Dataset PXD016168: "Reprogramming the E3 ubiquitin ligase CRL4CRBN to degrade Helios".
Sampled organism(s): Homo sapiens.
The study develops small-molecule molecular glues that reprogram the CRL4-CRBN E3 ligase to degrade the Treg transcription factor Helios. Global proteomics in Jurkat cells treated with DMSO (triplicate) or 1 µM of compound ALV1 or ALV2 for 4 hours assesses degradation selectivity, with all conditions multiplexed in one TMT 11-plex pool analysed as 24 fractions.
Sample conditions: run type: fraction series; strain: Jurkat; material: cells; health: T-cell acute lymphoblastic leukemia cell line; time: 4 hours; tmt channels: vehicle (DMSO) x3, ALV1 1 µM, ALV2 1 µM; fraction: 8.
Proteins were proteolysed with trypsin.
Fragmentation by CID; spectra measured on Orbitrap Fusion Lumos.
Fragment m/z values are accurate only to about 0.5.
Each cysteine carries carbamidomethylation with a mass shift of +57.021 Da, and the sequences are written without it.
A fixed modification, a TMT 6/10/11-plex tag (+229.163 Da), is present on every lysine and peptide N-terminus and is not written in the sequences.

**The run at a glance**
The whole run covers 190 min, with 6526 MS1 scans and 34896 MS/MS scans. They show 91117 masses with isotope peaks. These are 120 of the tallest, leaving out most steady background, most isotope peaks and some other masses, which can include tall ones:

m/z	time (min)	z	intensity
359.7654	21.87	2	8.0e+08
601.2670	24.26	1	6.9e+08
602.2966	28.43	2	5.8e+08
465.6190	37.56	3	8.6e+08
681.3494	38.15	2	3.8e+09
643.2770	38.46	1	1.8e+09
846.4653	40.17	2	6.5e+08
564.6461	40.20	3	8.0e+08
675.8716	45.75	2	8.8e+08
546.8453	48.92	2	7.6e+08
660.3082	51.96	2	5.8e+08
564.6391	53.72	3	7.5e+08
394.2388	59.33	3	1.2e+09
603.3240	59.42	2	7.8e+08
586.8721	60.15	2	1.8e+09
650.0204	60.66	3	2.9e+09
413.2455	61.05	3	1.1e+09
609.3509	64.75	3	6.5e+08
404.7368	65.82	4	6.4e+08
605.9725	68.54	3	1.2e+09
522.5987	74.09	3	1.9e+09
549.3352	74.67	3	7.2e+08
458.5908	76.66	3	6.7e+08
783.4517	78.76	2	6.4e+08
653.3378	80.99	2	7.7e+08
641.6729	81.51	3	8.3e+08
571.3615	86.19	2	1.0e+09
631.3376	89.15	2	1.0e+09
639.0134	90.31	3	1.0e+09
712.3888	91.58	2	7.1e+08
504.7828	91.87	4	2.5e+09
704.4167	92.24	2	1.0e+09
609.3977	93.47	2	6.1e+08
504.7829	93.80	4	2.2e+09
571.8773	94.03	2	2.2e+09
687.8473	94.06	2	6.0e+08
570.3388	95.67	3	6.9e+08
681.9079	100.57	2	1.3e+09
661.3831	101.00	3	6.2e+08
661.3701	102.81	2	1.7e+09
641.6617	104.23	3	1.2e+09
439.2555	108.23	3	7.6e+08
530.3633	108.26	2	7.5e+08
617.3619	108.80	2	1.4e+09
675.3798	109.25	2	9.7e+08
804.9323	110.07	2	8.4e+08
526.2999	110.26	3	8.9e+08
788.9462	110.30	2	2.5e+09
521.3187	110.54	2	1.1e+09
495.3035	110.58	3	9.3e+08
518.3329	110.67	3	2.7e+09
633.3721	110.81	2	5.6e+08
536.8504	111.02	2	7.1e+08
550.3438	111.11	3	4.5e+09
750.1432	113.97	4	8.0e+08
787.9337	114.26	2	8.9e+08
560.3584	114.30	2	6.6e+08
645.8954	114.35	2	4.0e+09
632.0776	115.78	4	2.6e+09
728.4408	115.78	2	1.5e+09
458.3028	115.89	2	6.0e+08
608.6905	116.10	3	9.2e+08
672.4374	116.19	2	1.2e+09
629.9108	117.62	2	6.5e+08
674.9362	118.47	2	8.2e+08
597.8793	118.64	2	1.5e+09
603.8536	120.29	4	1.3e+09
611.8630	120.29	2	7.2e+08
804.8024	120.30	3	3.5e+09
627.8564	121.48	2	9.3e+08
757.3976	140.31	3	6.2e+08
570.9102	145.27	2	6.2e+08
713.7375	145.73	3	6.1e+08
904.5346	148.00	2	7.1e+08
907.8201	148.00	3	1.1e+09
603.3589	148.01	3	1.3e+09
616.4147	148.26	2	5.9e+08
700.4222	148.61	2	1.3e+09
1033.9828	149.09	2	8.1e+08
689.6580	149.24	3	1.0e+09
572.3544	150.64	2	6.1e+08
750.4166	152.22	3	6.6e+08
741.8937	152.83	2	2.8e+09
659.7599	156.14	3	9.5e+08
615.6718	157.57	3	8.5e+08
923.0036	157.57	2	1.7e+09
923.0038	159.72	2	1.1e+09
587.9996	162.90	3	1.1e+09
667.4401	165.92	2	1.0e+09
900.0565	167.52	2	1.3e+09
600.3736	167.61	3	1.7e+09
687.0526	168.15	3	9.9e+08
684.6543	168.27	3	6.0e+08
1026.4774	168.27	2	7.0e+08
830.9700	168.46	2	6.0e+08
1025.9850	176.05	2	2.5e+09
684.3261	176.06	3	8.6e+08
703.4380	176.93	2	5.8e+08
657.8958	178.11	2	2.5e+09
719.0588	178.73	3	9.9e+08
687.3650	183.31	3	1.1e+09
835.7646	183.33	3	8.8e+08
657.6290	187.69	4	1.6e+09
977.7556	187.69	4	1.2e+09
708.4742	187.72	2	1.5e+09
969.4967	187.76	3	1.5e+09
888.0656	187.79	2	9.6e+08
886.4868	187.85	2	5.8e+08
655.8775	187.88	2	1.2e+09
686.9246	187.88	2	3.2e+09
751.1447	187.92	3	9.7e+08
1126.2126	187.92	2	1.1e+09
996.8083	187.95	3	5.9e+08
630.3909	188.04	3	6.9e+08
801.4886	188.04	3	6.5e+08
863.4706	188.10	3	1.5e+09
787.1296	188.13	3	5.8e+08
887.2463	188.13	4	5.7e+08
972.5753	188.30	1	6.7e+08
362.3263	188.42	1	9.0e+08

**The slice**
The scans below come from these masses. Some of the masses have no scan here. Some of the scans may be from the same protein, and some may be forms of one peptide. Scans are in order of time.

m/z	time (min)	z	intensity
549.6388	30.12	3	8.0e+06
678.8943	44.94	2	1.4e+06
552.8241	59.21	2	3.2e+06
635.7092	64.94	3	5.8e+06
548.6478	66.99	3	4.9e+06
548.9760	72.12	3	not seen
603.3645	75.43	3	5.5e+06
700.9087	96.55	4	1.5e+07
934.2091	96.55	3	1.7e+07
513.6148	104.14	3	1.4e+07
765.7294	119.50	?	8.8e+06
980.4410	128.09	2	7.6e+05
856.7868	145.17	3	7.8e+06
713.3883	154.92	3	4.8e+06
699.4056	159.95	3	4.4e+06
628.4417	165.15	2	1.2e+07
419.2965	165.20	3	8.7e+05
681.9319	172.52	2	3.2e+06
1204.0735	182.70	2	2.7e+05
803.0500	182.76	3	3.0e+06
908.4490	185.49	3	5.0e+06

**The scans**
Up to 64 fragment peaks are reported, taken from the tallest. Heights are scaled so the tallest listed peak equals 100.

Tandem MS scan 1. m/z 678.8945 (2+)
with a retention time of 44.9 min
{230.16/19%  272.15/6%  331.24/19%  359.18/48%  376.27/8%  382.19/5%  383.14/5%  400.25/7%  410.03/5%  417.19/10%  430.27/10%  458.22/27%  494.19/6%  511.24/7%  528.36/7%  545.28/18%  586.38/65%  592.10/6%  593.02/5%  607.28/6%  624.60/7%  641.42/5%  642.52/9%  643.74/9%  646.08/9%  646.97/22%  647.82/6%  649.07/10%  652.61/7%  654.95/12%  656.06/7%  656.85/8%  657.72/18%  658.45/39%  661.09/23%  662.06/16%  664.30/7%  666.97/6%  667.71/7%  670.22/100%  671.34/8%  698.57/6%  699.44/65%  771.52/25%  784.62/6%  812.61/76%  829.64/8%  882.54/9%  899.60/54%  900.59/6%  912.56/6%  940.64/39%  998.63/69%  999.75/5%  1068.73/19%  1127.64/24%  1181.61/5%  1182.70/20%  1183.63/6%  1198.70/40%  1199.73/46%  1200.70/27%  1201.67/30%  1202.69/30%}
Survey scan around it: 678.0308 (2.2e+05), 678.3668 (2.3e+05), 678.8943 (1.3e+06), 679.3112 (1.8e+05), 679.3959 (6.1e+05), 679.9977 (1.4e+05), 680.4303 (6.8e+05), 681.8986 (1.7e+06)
Fragment assignments: 417.19 (y3), 545.28 (y4), 658.45 (y5), 771.52 (y6), 899.60 (y7), 998.63 (y8), 359.18 (b1), 458.22 (b2), 586.38 (b3), 699.44 (b4), 812.61 (b5), 940.64 (b6), 1068.73 (b7), 1182.70 (b8), 272.15 (y2-NH3), 400.25 (y3-NH3), 528.36 (y4-NH3), 641.42 (y5-NH3), 882.54 (y7-NH3), 331.24 (a1), 430.27 (a2), 784.62 (a5), 912.56 (a6), 670.22 (prec-H2O^2+), 900.59 (y7 M+1), 999.75 (y8 M+1), 1183.63 (b8 M+1)
Sequence: EVQILQQNR
P(correct): 99%
Could also be: -

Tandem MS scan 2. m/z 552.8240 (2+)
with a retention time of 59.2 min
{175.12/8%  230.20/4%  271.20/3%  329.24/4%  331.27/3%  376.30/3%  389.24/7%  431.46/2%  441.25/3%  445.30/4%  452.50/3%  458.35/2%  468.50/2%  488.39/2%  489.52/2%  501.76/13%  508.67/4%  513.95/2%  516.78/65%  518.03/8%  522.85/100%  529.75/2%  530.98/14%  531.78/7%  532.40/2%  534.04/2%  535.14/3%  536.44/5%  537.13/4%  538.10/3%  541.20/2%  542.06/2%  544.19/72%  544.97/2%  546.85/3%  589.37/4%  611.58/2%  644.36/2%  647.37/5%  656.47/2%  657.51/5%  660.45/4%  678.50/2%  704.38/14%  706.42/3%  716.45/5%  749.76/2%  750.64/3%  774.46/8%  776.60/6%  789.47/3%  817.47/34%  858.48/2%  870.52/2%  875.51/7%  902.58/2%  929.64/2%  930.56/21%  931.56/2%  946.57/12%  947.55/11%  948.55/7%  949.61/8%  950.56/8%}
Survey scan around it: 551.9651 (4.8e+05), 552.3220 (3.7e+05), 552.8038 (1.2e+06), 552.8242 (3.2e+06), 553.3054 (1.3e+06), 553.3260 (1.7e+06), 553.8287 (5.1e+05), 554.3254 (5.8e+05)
Fragment assignments: 175.12 (y1), 458.35 (y4), 589.37 (y5), 660.45 (y6), 774.46 (y7), 331.27 (b1), 445.30 (b2), 647.37 (b4), 704.38 (b5), 817.47 (b6), 930.56 (b7), 271.20 (y2-NH3), 789.47 (a6), 902.58 (a7), 544.19 (prec-H2O^2+), 931.56 (b7 M+1)
Sequence: TNAMGLIR
P(correct): 99%
Could also be: -

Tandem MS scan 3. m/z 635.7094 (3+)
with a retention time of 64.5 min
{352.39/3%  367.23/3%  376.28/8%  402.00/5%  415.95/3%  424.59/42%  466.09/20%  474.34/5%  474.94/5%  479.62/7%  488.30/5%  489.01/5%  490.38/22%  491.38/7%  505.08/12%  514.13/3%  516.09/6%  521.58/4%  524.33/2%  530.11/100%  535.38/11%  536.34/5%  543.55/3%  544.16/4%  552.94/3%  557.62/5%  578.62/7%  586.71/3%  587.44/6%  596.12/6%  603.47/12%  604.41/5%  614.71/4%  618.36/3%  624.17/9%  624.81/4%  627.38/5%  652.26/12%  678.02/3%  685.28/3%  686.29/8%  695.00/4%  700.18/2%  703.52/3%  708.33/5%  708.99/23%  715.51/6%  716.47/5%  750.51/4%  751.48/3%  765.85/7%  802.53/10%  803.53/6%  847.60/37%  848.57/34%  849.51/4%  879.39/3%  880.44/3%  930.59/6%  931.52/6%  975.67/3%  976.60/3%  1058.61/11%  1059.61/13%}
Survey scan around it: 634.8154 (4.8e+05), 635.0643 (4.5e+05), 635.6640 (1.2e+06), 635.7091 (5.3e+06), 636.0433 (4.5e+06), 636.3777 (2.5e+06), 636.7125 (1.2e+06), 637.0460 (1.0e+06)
Fragment assignments: 376.28 (y1), 490.38 (y2), 603.47 (y3), 750.51 (y4), 847.60 (y5), 424.59 (y5^2+), 975.67 (y6), 686.29 (y10^2+), 367.23 (b1), 535.38 (b3), 703.52 (b5), 802.53 (b6), 930.59 (b7), 466.09 (b7^2+), 1058.61 (b8), 530.11 (b8^2+), 652.26 (b10^2+), 491.38 (y2 M+1), 536.34 (b3 M+1), 803.53 (b6 M+1)
Sequence: HPAPAVQQPFINK
P(correct): 99%
Could also be: -

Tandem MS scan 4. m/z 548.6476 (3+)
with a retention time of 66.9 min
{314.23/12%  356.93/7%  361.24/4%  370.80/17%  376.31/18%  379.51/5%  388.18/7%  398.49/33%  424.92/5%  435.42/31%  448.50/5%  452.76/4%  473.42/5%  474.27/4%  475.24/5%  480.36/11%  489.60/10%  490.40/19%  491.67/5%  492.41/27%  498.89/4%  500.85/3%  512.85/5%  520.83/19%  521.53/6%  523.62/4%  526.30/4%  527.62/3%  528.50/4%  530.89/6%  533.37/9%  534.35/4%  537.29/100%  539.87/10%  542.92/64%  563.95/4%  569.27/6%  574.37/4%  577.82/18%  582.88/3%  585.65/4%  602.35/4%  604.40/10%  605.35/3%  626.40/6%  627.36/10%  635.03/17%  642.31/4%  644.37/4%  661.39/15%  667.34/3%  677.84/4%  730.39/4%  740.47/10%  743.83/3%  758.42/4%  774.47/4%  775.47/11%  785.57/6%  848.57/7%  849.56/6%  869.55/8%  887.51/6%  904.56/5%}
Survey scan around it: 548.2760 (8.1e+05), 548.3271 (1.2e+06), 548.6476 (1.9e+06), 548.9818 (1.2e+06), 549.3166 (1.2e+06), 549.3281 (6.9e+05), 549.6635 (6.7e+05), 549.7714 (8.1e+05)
Fragment assignments: 376.31 (y1), 490.40 (y2), 604.40 (y3), 661.39 (y4), 775.47 (y5), 904.56 (y6), 452.76 (y6^2+), 582.88 (y8^2+), 480.36 (b2), 627.36 (b3), 314.23 (b3^2+), 740.47 (b4), 370.80 (b4^2+), 869.55 (b5), 435.42 (b5^2+), 492.41 (b6^2+), 520.83 (b7^2+), 577.82 (b8^2+), 635.03 (b9^2+), 644.37 (y4-NH3), 542.92 (prec-H2O^3+), 605.35 (y3 M+1)
Sequence: LHFLENGNNK
P(correct): 99%
Could also be: -

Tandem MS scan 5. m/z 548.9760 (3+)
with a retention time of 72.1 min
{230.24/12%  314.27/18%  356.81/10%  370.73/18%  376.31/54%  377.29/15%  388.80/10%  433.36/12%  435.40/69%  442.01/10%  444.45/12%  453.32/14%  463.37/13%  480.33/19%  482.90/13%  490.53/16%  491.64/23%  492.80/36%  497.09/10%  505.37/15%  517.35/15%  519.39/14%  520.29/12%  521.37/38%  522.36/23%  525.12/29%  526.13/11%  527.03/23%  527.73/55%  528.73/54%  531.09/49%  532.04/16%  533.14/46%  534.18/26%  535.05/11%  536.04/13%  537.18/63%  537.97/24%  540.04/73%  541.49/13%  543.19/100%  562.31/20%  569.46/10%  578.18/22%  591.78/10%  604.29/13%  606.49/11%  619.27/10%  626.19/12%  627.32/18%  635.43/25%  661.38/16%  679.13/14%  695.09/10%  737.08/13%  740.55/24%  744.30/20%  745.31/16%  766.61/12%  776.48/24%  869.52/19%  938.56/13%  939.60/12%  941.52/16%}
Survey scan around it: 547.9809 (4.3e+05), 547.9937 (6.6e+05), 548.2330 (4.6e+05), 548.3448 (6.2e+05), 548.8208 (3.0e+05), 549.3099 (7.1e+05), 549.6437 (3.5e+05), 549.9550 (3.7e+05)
Compared with scan 4, this peptide measures about 0.99 Da heavier. Shared peaks include scan 4's b4^2+, b5, b5^2+, b6^2+, b9^2+, y1, y3 and y4.
Fragment assignments: 376.31 (y1), 604.29 (y3), 661.38 (y4), 776.48 (y5), 388.80 (y5^2+), 453.32 (y6^2+), 480.33 (b2), 627.32 (b3), 314.27 (b3^2+), 740.55 (b4), 370.73 (b4^2+), 869.52 (b5), 435.40 (b5^2+), 492.80 (b6^2+), 521.37 (b7^2+), 635.43 (b9^2+), 543.19 (prec-H2O^3+), 377.29 (y1 M+1)
Sequence: LHFLEN(deam)GNNK
P(correct): 99%
Could also be: -

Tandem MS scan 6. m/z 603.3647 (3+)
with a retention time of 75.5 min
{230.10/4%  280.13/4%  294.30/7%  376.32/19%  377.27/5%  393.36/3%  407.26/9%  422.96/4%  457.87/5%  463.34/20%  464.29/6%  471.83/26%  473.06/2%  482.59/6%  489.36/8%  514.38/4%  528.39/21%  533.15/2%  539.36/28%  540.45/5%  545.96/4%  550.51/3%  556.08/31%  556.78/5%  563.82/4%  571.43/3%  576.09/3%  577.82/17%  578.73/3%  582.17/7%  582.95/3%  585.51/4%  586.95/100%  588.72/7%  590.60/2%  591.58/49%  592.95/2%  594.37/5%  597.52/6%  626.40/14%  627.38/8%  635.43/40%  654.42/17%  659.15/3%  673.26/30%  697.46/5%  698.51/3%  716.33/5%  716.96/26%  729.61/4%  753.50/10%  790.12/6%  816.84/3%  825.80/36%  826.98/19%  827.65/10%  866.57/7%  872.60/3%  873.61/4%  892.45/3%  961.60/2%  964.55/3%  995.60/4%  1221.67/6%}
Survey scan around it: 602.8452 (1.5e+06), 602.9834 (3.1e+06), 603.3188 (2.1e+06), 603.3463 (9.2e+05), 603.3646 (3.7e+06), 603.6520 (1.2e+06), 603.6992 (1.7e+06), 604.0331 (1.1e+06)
Fragment assignments: 376.32 (y1), 539.36 (y2), 654.42 (y3), 753.50 (y4), 866.57 (y5), 995.60 (y6), 1221.67 (y8), 294.30 (b1^2+), 407.26 (b3^2+), 471.83 (b4^2+), 528.39 (b5^2+), 577.82 (b6^2+), 635.43 (b7^2+), 716.96 (b8^2+), 489.36 (y6-H2O^2+), 626.40 (b7-H2O^2+), 540.45 (y2 M+1)
Sequence: KPEELVDYK
P(correct): 99%
Could also be: -

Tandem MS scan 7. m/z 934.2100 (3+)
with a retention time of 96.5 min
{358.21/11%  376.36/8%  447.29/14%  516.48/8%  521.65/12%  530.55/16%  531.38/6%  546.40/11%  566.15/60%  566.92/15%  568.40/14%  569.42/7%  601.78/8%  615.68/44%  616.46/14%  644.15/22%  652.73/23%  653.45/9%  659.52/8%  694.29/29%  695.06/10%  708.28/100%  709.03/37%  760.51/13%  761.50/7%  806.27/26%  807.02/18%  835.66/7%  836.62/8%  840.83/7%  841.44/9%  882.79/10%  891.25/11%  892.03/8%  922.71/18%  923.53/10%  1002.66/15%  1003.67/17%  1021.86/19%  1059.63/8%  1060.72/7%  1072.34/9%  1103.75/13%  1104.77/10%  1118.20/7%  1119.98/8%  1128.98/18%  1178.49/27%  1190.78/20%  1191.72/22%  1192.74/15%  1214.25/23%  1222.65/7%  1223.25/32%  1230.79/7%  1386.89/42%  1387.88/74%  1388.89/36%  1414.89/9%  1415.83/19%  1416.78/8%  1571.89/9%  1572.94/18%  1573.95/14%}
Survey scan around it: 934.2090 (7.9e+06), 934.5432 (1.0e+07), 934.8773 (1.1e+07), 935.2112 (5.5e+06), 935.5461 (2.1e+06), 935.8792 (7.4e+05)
Fragment assignments: 376.36 (y1), 447.29 (y2), 546.40 (y3), 659.52 (y4), 760.51 (y5), 1002.66 (y8), 1103.75 (y9), 1190.78 (y10), 1386.89 (y12), 694.29 (y12^2+), 1571.89 (y14), 1222.65 (y23^2+), 358.21 (b1), 568.40 (b3), 835.66 (b6), 922.71 (b7), 1059.63 (b8), 530.55 (b8^2+), 566.15 (b9^2+), 615.68 (b10^2+), 644.15 (b11^2+), 1414.89 (b12), 708.28 (b12^2+), 806.27 (b14^2+), 840.83 (b15-H2O^2+), 891.25 (b16-H2O^2+), 761.50 (y5 M+1), 923.53 (b7 M+1), 1104.77 (y9 M+1)
Sequence: QPIPVASHAVGQPVSTGGQTLVAK
P(correct): 99%
Could also be: -

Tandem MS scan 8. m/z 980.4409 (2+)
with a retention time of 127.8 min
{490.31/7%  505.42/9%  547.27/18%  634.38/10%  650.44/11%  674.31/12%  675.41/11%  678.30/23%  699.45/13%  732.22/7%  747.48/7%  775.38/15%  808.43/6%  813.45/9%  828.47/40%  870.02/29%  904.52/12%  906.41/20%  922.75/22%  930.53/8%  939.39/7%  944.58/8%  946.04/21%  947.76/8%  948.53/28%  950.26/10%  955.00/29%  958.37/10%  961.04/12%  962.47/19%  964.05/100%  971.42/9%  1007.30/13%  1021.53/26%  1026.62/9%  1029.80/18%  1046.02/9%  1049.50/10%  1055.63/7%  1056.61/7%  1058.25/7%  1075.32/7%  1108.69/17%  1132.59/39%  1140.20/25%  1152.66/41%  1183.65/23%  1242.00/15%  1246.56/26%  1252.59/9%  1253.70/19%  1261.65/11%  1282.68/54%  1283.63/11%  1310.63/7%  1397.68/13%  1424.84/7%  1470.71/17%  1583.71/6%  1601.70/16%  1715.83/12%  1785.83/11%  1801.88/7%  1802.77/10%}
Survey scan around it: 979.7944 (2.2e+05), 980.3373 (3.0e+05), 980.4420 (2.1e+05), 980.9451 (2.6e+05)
Fragment assignments: 699.45 (y5), 828.47 (y6), 1282.68 (y10), 1470.71 (y12), 1601.70 (y13), 490.31 (b2), 547.27 (b3), 678.30 (b4), 775.38 (b5), 904.52 (b6), 1132.59 (b8), 1261.65 (b9), 1424.84 (b10), 1785.83 (b13), 1583.71 (y13-H2O), 650.44 (a4), 747.48 (a5), 971.42 (prec-H2O^2+), 1283.63 (y10 M+1)
Sequence: EMGMPELDEYTMER
P(correct): 99%
Could also be: -

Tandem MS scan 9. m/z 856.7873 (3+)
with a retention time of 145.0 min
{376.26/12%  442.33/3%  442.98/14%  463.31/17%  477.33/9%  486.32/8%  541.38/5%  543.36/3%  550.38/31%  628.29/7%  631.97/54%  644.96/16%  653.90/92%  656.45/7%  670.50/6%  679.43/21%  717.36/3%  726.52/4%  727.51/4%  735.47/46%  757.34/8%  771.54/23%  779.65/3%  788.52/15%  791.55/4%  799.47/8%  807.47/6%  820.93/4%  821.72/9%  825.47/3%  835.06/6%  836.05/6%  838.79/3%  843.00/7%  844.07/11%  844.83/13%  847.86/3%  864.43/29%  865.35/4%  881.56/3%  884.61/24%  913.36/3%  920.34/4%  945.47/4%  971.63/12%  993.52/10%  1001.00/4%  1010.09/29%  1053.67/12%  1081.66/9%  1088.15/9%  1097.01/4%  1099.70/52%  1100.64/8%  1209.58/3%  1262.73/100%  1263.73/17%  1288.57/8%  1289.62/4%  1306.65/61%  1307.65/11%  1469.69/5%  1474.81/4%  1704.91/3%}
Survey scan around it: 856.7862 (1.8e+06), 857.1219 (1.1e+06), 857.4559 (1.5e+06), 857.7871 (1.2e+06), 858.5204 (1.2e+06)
Fragment assignments: 376.26 (y1), 463.31 (y2), 550.38 (y3), 679.43 (y4), 807.47 (y5), 864.43 (y6), 993.52 (y7), 1209.58 (y9), 1306.65 (y10), 653.90 (y10^2+), 1469.69 (y11), 735.47 (y11^2+), 799.47 (y12^2+), 843.00 (y13^2+), 442.33 (b2), 543.36 (b3), 656.45 (b4), 771.54 (b5), 884.61 (b6), 442.98 (b6^2+), 971.63 (b7), 1099.70 (b8), 1262.73 (b9), 631.97 (b9^2+), 1474.81 (b11), 788.52 (b12^2+), 1704.91 (b13), 881.56 (b14^2+), 945.47 (b15^2+), 1010.09 (b16^2+), 1053.67 (b17^2+), 1097.01 (b18^2+), 644.96 (y10-H2O^2+), 726.52 (y11-H2O^2+), 1081.66 (b8-H2O), 779.65 (b12-H2O^2+), 844.07 (b13-H2O^2+), 1001.00 (b16-H2O^2+), 1088.15 (b18-H2O^2+), 865.35 (y6 M+1), 1100.64 (b8 M+1), 1263.73 (b9 M+1), 1307.65 (y10 M+1)
Sequence: VLTLDLSQYPDTEGQESSK
P(correct): 99%
Could also be: -

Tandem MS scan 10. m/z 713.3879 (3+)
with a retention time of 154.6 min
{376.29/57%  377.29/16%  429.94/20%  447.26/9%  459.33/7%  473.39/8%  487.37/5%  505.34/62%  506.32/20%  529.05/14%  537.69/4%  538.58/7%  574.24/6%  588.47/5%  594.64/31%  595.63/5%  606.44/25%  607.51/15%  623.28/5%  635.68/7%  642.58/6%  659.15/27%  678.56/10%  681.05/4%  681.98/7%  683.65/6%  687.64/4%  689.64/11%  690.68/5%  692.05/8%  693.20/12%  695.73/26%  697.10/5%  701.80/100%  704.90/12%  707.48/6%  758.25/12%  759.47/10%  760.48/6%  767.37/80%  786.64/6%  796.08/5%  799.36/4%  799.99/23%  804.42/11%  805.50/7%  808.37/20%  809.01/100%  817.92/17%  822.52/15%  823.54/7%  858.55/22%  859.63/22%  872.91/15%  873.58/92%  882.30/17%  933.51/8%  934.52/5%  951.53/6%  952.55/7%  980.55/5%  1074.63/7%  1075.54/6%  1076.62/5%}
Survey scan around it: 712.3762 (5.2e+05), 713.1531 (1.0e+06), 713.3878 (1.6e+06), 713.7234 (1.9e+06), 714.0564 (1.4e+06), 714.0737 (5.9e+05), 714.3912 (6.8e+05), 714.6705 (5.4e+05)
Fragment assignments: 376.29 (y1), 505.34 (y2), 606.44 (y3), 822.52 (y5), 951.53 (y6), 858.55 (b6), 429.94 (b6^2+), 473.39 (b7^2+), 1074.63 (b8), 594.64 (b9^2+), 659.15 (b10^2+), 767.37 (b12^2+), 817.92 (b13^2+), 487.37 (y2-H2O), 804.42 (y5-H2O), 933.51 (y6-H2O), 529.05 (b8-H2O^2+), 377.29 (y1 M+1), 506.32 (y2 M+1), 823.54 (y5 M+1)
Sequence: ESSLLVSELEDTTEK
P(correct): 99%
Could also be: -

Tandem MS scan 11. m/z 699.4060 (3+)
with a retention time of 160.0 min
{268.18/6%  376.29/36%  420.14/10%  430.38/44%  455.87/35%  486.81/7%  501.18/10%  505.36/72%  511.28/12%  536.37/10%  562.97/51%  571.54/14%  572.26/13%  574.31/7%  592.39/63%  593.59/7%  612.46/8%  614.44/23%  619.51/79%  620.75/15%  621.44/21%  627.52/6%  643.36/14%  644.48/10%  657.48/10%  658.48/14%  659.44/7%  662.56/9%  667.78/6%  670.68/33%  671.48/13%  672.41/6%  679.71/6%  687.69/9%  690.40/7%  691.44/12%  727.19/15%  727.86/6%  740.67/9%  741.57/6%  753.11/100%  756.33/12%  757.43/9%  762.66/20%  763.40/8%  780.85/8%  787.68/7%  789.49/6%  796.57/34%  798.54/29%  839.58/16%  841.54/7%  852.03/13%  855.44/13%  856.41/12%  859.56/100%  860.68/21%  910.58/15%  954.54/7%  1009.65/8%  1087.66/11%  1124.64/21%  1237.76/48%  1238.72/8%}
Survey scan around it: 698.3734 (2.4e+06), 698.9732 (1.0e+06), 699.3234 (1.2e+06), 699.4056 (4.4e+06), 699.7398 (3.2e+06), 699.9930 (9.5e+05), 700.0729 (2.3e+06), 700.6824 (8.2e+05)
Fragment assignments: 376.29 (y1), 505.36 (y2), 592.39 (y3), 691.44 (y4), 859.56 (y6), 430.38 (y6^2+), 486.81 (y7^2+), 1087.66 (y8), 798.54 (y14^2+), 614.44 (b4), 839.58 (b7), 910.58 (b8), 455.87 (b8^2+), 1009.65 (b9), 1124.64 (b10), 562.97 (b10^2+), 1237.76 (b11), 619.51 (b11^2+), 753.11 (b14^2+), 796.57 (b15^2+), 574.31 (y3-H2O), 841.54 (y6-H2O), 954.54 (y7-H2O), 789.49 (y14-H2O^2+), 787.68 (b15-H2O^2+), 852.03 (b16-H2O^2+), 860.68 (y6 M+1), 1238.72 (b11 M+1)
Sequence: GVN(deam)LPGAAVDLPAVSEK
P(correct): 90%
Could also be: -

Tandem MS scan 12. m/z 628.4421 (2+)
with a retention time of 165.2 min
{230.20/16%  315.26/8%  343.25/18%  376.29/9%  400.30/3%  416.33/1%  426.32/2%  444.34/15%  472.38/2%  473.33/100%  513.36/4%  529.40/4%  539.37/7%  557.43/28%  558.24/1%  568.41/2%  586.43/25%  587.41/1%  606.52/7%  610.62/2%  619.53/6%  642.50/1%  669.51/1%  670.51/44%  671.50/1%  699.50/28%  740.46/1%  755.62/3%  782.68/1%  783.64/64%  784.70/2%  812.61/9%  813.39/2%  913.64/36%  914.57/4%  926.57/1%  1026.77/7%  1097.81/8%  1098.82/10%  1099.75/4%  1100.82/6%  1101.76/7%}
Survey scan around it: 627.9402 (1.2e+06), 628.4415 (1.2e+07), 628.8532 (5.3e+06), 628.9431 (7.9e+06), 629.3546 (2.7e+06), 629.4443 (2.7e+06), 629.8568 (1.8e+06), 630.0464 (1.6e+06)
Fragment assignments: 376.29 (y1), 473.33 (y2), 586.43 (y3), 699.50 (y4), 812.61 (y5), 913.64 (y6), 343.25 (b1), 444.34 (b2), 557.43 (b3), 670.51 (b4), 783.64 (b5), 568.41 (y3-H2O), 426.32 (b2-H2O), 539.37 (b3-H2O), 315.26 (a1), 416.33 (a2), 529.40 (a3), 755.62 (a5), 619.53 (prec-H2O^2+), 558.24 (b3 M+1), 587.41 (y3 M+1), 671.50 (b4 M+1), 784.70 (b5 M+1), 914.57 (y6 M+1)
Sequence: ITILLPK
P(correct): 99%
Could also be: -

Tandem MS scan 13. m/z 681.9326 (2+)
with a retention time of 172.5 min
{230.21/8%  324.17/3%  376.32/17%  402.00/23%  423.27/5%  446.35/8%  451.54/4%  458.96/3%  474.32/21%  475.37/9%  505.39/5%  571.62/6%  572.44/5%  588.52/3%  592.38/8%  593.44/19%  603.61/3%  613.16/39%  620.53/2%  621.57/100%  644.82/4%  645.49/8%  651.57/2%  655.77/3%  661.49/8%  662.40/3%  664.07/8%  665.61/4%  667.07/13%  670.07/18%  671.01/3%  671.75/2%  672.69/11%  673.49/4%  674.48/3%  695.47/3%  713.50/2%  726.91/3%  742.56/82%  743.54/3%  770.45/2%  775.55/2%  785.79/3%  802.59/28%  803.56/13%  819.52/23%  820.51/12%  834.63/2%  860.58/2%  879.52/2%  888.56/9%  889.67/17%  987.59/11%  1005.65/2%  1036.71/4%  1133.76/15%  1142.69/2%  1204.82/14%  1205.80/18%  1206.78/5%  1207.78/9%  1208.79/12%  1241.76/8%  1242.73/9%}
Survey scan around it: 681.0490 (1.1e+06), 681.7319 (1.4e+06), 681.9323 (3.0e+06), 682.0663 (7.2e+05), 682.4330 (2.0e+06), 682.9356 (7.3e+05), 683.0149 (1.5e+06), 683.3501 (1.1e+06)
Fragment assignments: 376.32 (y1), 475.37 (y2), 588.52 (y3), 645.49 (y4), 742.56 (y5), 889.67 (y6), 1036.71 (y7), 474.32 (b2), 621.57 (b3), 775.55 (b5), 888.56 (b6), 987.59 (b7), 446.35 (a2), 593.44 (a3), 860.58 (a6), 743.54 (y5 M+1)
Sequence: PFFPGLVK
P(correct): 99%
Could also be: -

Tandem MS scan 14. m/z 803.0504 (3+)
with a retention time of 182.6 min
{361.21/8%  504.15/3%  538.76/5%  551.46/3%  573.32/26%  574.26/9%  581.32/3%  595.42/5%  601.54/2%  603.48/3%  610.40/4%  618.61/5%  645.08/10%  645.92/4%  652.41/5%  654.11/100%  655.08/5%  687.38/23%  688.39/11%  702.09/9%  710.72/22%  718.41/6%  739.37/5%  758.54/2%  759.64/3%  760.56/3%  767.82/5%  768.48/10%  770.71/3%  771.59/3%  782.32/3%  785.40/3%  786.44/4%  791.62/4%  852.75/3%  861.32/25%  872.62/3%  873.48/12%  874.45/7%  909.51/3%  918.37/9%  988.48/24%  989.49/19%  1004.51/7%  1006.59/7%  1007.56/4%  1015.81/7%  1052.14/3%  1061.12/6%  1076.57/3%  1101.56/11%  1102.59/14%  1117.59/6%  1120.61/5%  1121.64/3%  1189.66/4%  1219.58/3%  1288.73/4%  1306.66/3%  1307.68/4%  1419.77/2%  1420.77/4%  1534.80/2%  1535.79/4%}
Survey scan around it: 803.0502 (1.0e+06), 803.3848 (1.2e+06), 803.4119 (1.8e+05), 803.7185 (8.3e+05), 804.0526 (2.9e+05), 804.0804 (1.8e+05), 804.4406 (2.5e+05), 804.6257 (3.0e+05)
Fragment assignments: 361.21 (y2), 573.32 (y4), 687.38 (y5), 873.48 (y6), 988.48 (y7), 1101.56 (y8), 652.41 (b3), 739.37 (b4), 1006.59 (b7), 1306.66 (b10), 654.11 (b10^2+), 1419.77 (b11), 710.72 (b11^2+), 1534.80 (b12), 861.32 (b13^2+), 918.37 (b14^2+), 645.08 (b10-H2O^2+), 574.26 (y4 M+1), 688.39 (y5 M+1), 874.45 (y6 M+1), 1007.56 (b7 M+1)
Sequence: YQMSGPIDNAIDWNPDWR
P(correct): 99%
Could also be: -

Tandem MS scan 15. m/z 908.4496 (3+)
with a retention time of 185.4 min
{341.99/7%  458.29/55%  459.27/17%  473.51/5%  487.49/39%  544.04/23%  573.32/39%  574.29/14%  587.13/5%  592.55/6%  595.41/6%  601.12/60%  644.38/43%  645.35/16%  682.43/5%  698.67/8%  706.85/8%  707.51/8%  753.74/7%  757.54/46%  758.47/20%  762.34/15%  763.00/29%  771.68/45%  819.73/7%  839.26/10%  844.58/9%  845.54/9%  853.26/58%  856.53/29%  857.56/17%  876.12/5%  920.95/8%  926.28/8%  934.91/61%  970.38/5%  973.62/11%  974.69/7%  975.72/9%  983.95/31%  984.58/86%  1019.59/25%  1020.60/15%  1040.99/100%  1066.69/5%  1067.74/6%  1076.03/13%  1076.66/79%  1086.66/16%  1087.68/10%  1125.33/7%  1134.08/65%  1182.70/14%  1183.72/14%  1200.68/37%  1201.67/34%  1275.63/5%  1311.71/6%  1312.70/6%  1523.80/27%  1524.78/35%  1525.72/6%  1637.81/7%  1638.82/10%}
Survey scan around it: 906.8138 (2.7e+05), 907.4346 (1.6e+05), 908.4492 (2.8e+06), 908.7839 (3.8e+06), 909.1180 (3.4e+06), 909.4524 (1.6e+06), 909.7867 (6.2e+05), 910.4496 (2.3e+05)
Fragment assignments: 458.29 (y3), 573.32 (y4), 644.38 (y5), 757.54 (y6), 856.53 (y7), 1019.59 (y8), 1311.71 (y10), 1523.80 (y12), 1637.81 (y13), 819.73 (y13^2+), 876.12 (y14^2+), 595.41 (b3), 682.43 (b4), 341.99 (b4^2+), 973.62 (b6), 487.49 (b6^2+), 1086.66 (b7), 544.04 (b7^2+), 1200.68 (b8), 601.12 (b8^2+), 706.85 (b10^2+), 771.68 (b11^2+), 853.26 (b12^2+), 934.91 (b13^2+), 983.95 (b14^2+), 1040.99 (b15^2+), 1076.03 (b16^2+), 762.34 (y12^2+ or b11-H2O^2+), 1182.70 (y9 or b8-H2O), 459.27 (y3 M+1), 574.29 (y4 M+1), 645.35 (y5 M+1), 758.47 (y6 M+1), 857.56 (y7 M+1), 974.69 (b6 M+1), 1020.60 (y8 M+1), 1087.68 (b7 M+1), 1201.67 (b8 M+1)
Sequence: LHDSYQLNPDEYYVLADPWR
P(correct): 99%
Could also be: -

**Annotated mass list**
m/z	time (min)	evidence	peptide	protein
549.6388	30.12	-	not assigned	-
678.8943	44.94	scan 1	EVQILQQNR	KIF14
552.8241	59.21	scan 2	TNAMGLIR	KIF14
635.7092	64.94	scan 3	HPAPAVQQPFINK	MRTFB
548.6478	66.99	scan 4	LHFLENGNNK	KIF14
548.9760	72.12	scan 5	LHFLEN(deam)GNNK	KIF14
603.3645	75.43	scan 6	KPEELVDYK	NME2 (or a close relative)
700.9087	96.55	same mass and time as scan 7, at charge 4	QPIPVASHAVGQPVSTGGQTLVAK	MRTFB
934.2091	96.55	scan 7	QPIPVASHAVGQPVSTGGQTLVAK	MRTFB
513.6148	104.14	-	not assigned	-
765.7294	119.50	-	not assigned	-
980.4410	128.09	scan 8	EMGMPELDEYTMER	JADE1
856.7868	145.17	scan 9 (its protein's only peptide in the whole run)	VLTLDLSQYPDTEGQESSK	SMC1B (rests on one peptide)
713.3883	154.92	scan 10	ESSLLVSELEDTTEK	KIF14
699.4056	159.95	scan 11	GVN(deam)LPGAAVDLPAVSEK	PKM
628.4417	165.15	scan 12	ITILLPK	POLR3GL
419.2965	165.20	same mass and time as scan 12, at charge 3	ITILLPK	POLR3GL
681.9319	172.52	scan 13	PFFPGLVK	NME2 (or a close relative)
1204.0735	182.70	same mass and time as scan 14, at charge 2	YQMSGPIDNAIDWNPDWR	POLR3GL
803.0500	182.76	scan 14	YQMSGPIDNAIDWNPDWR	POLR3GL
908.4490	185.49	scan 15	LHDSYQLNPDEYYVLADPWR	JADE1

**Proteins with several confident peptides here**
- Scans 1, 2, 4, 5 and 10: 4 peptides of Kinesin-like protein KIF14 (KIF14, Q15058). These scans cover residues 99-113, 1064-1072, 1396-1405 and 1458-1465 of its 1648 residues.
- Scans 3 and 7: 2 peptides of Myocardin-related transcription factor B (MRTFB, Q9ULH7). These scans cover residues 641-664 and 807-819 of its 1088 residues.
- Scans 6 and 13: 2 peptides of Nucleoside diphosphate kinase B (NME2, P22392). These scans cover residues 59-66 and 135-143 of its 152 residues. Each could also come from a close relative.
- Scans 8 and 15: 2 peptides of Protein Jade-1 (JADE1, Q6IE81). These scans cover residues 58-77 and 160-173 of its 842 residues.
- Scans 12 and 14: 2 peptides of DNA-directed RNA polymerase III subunit RPC7-like (POLR3GL, Q9BT43). These scans cover residues 94-111 and 129-135 of its 218 residues.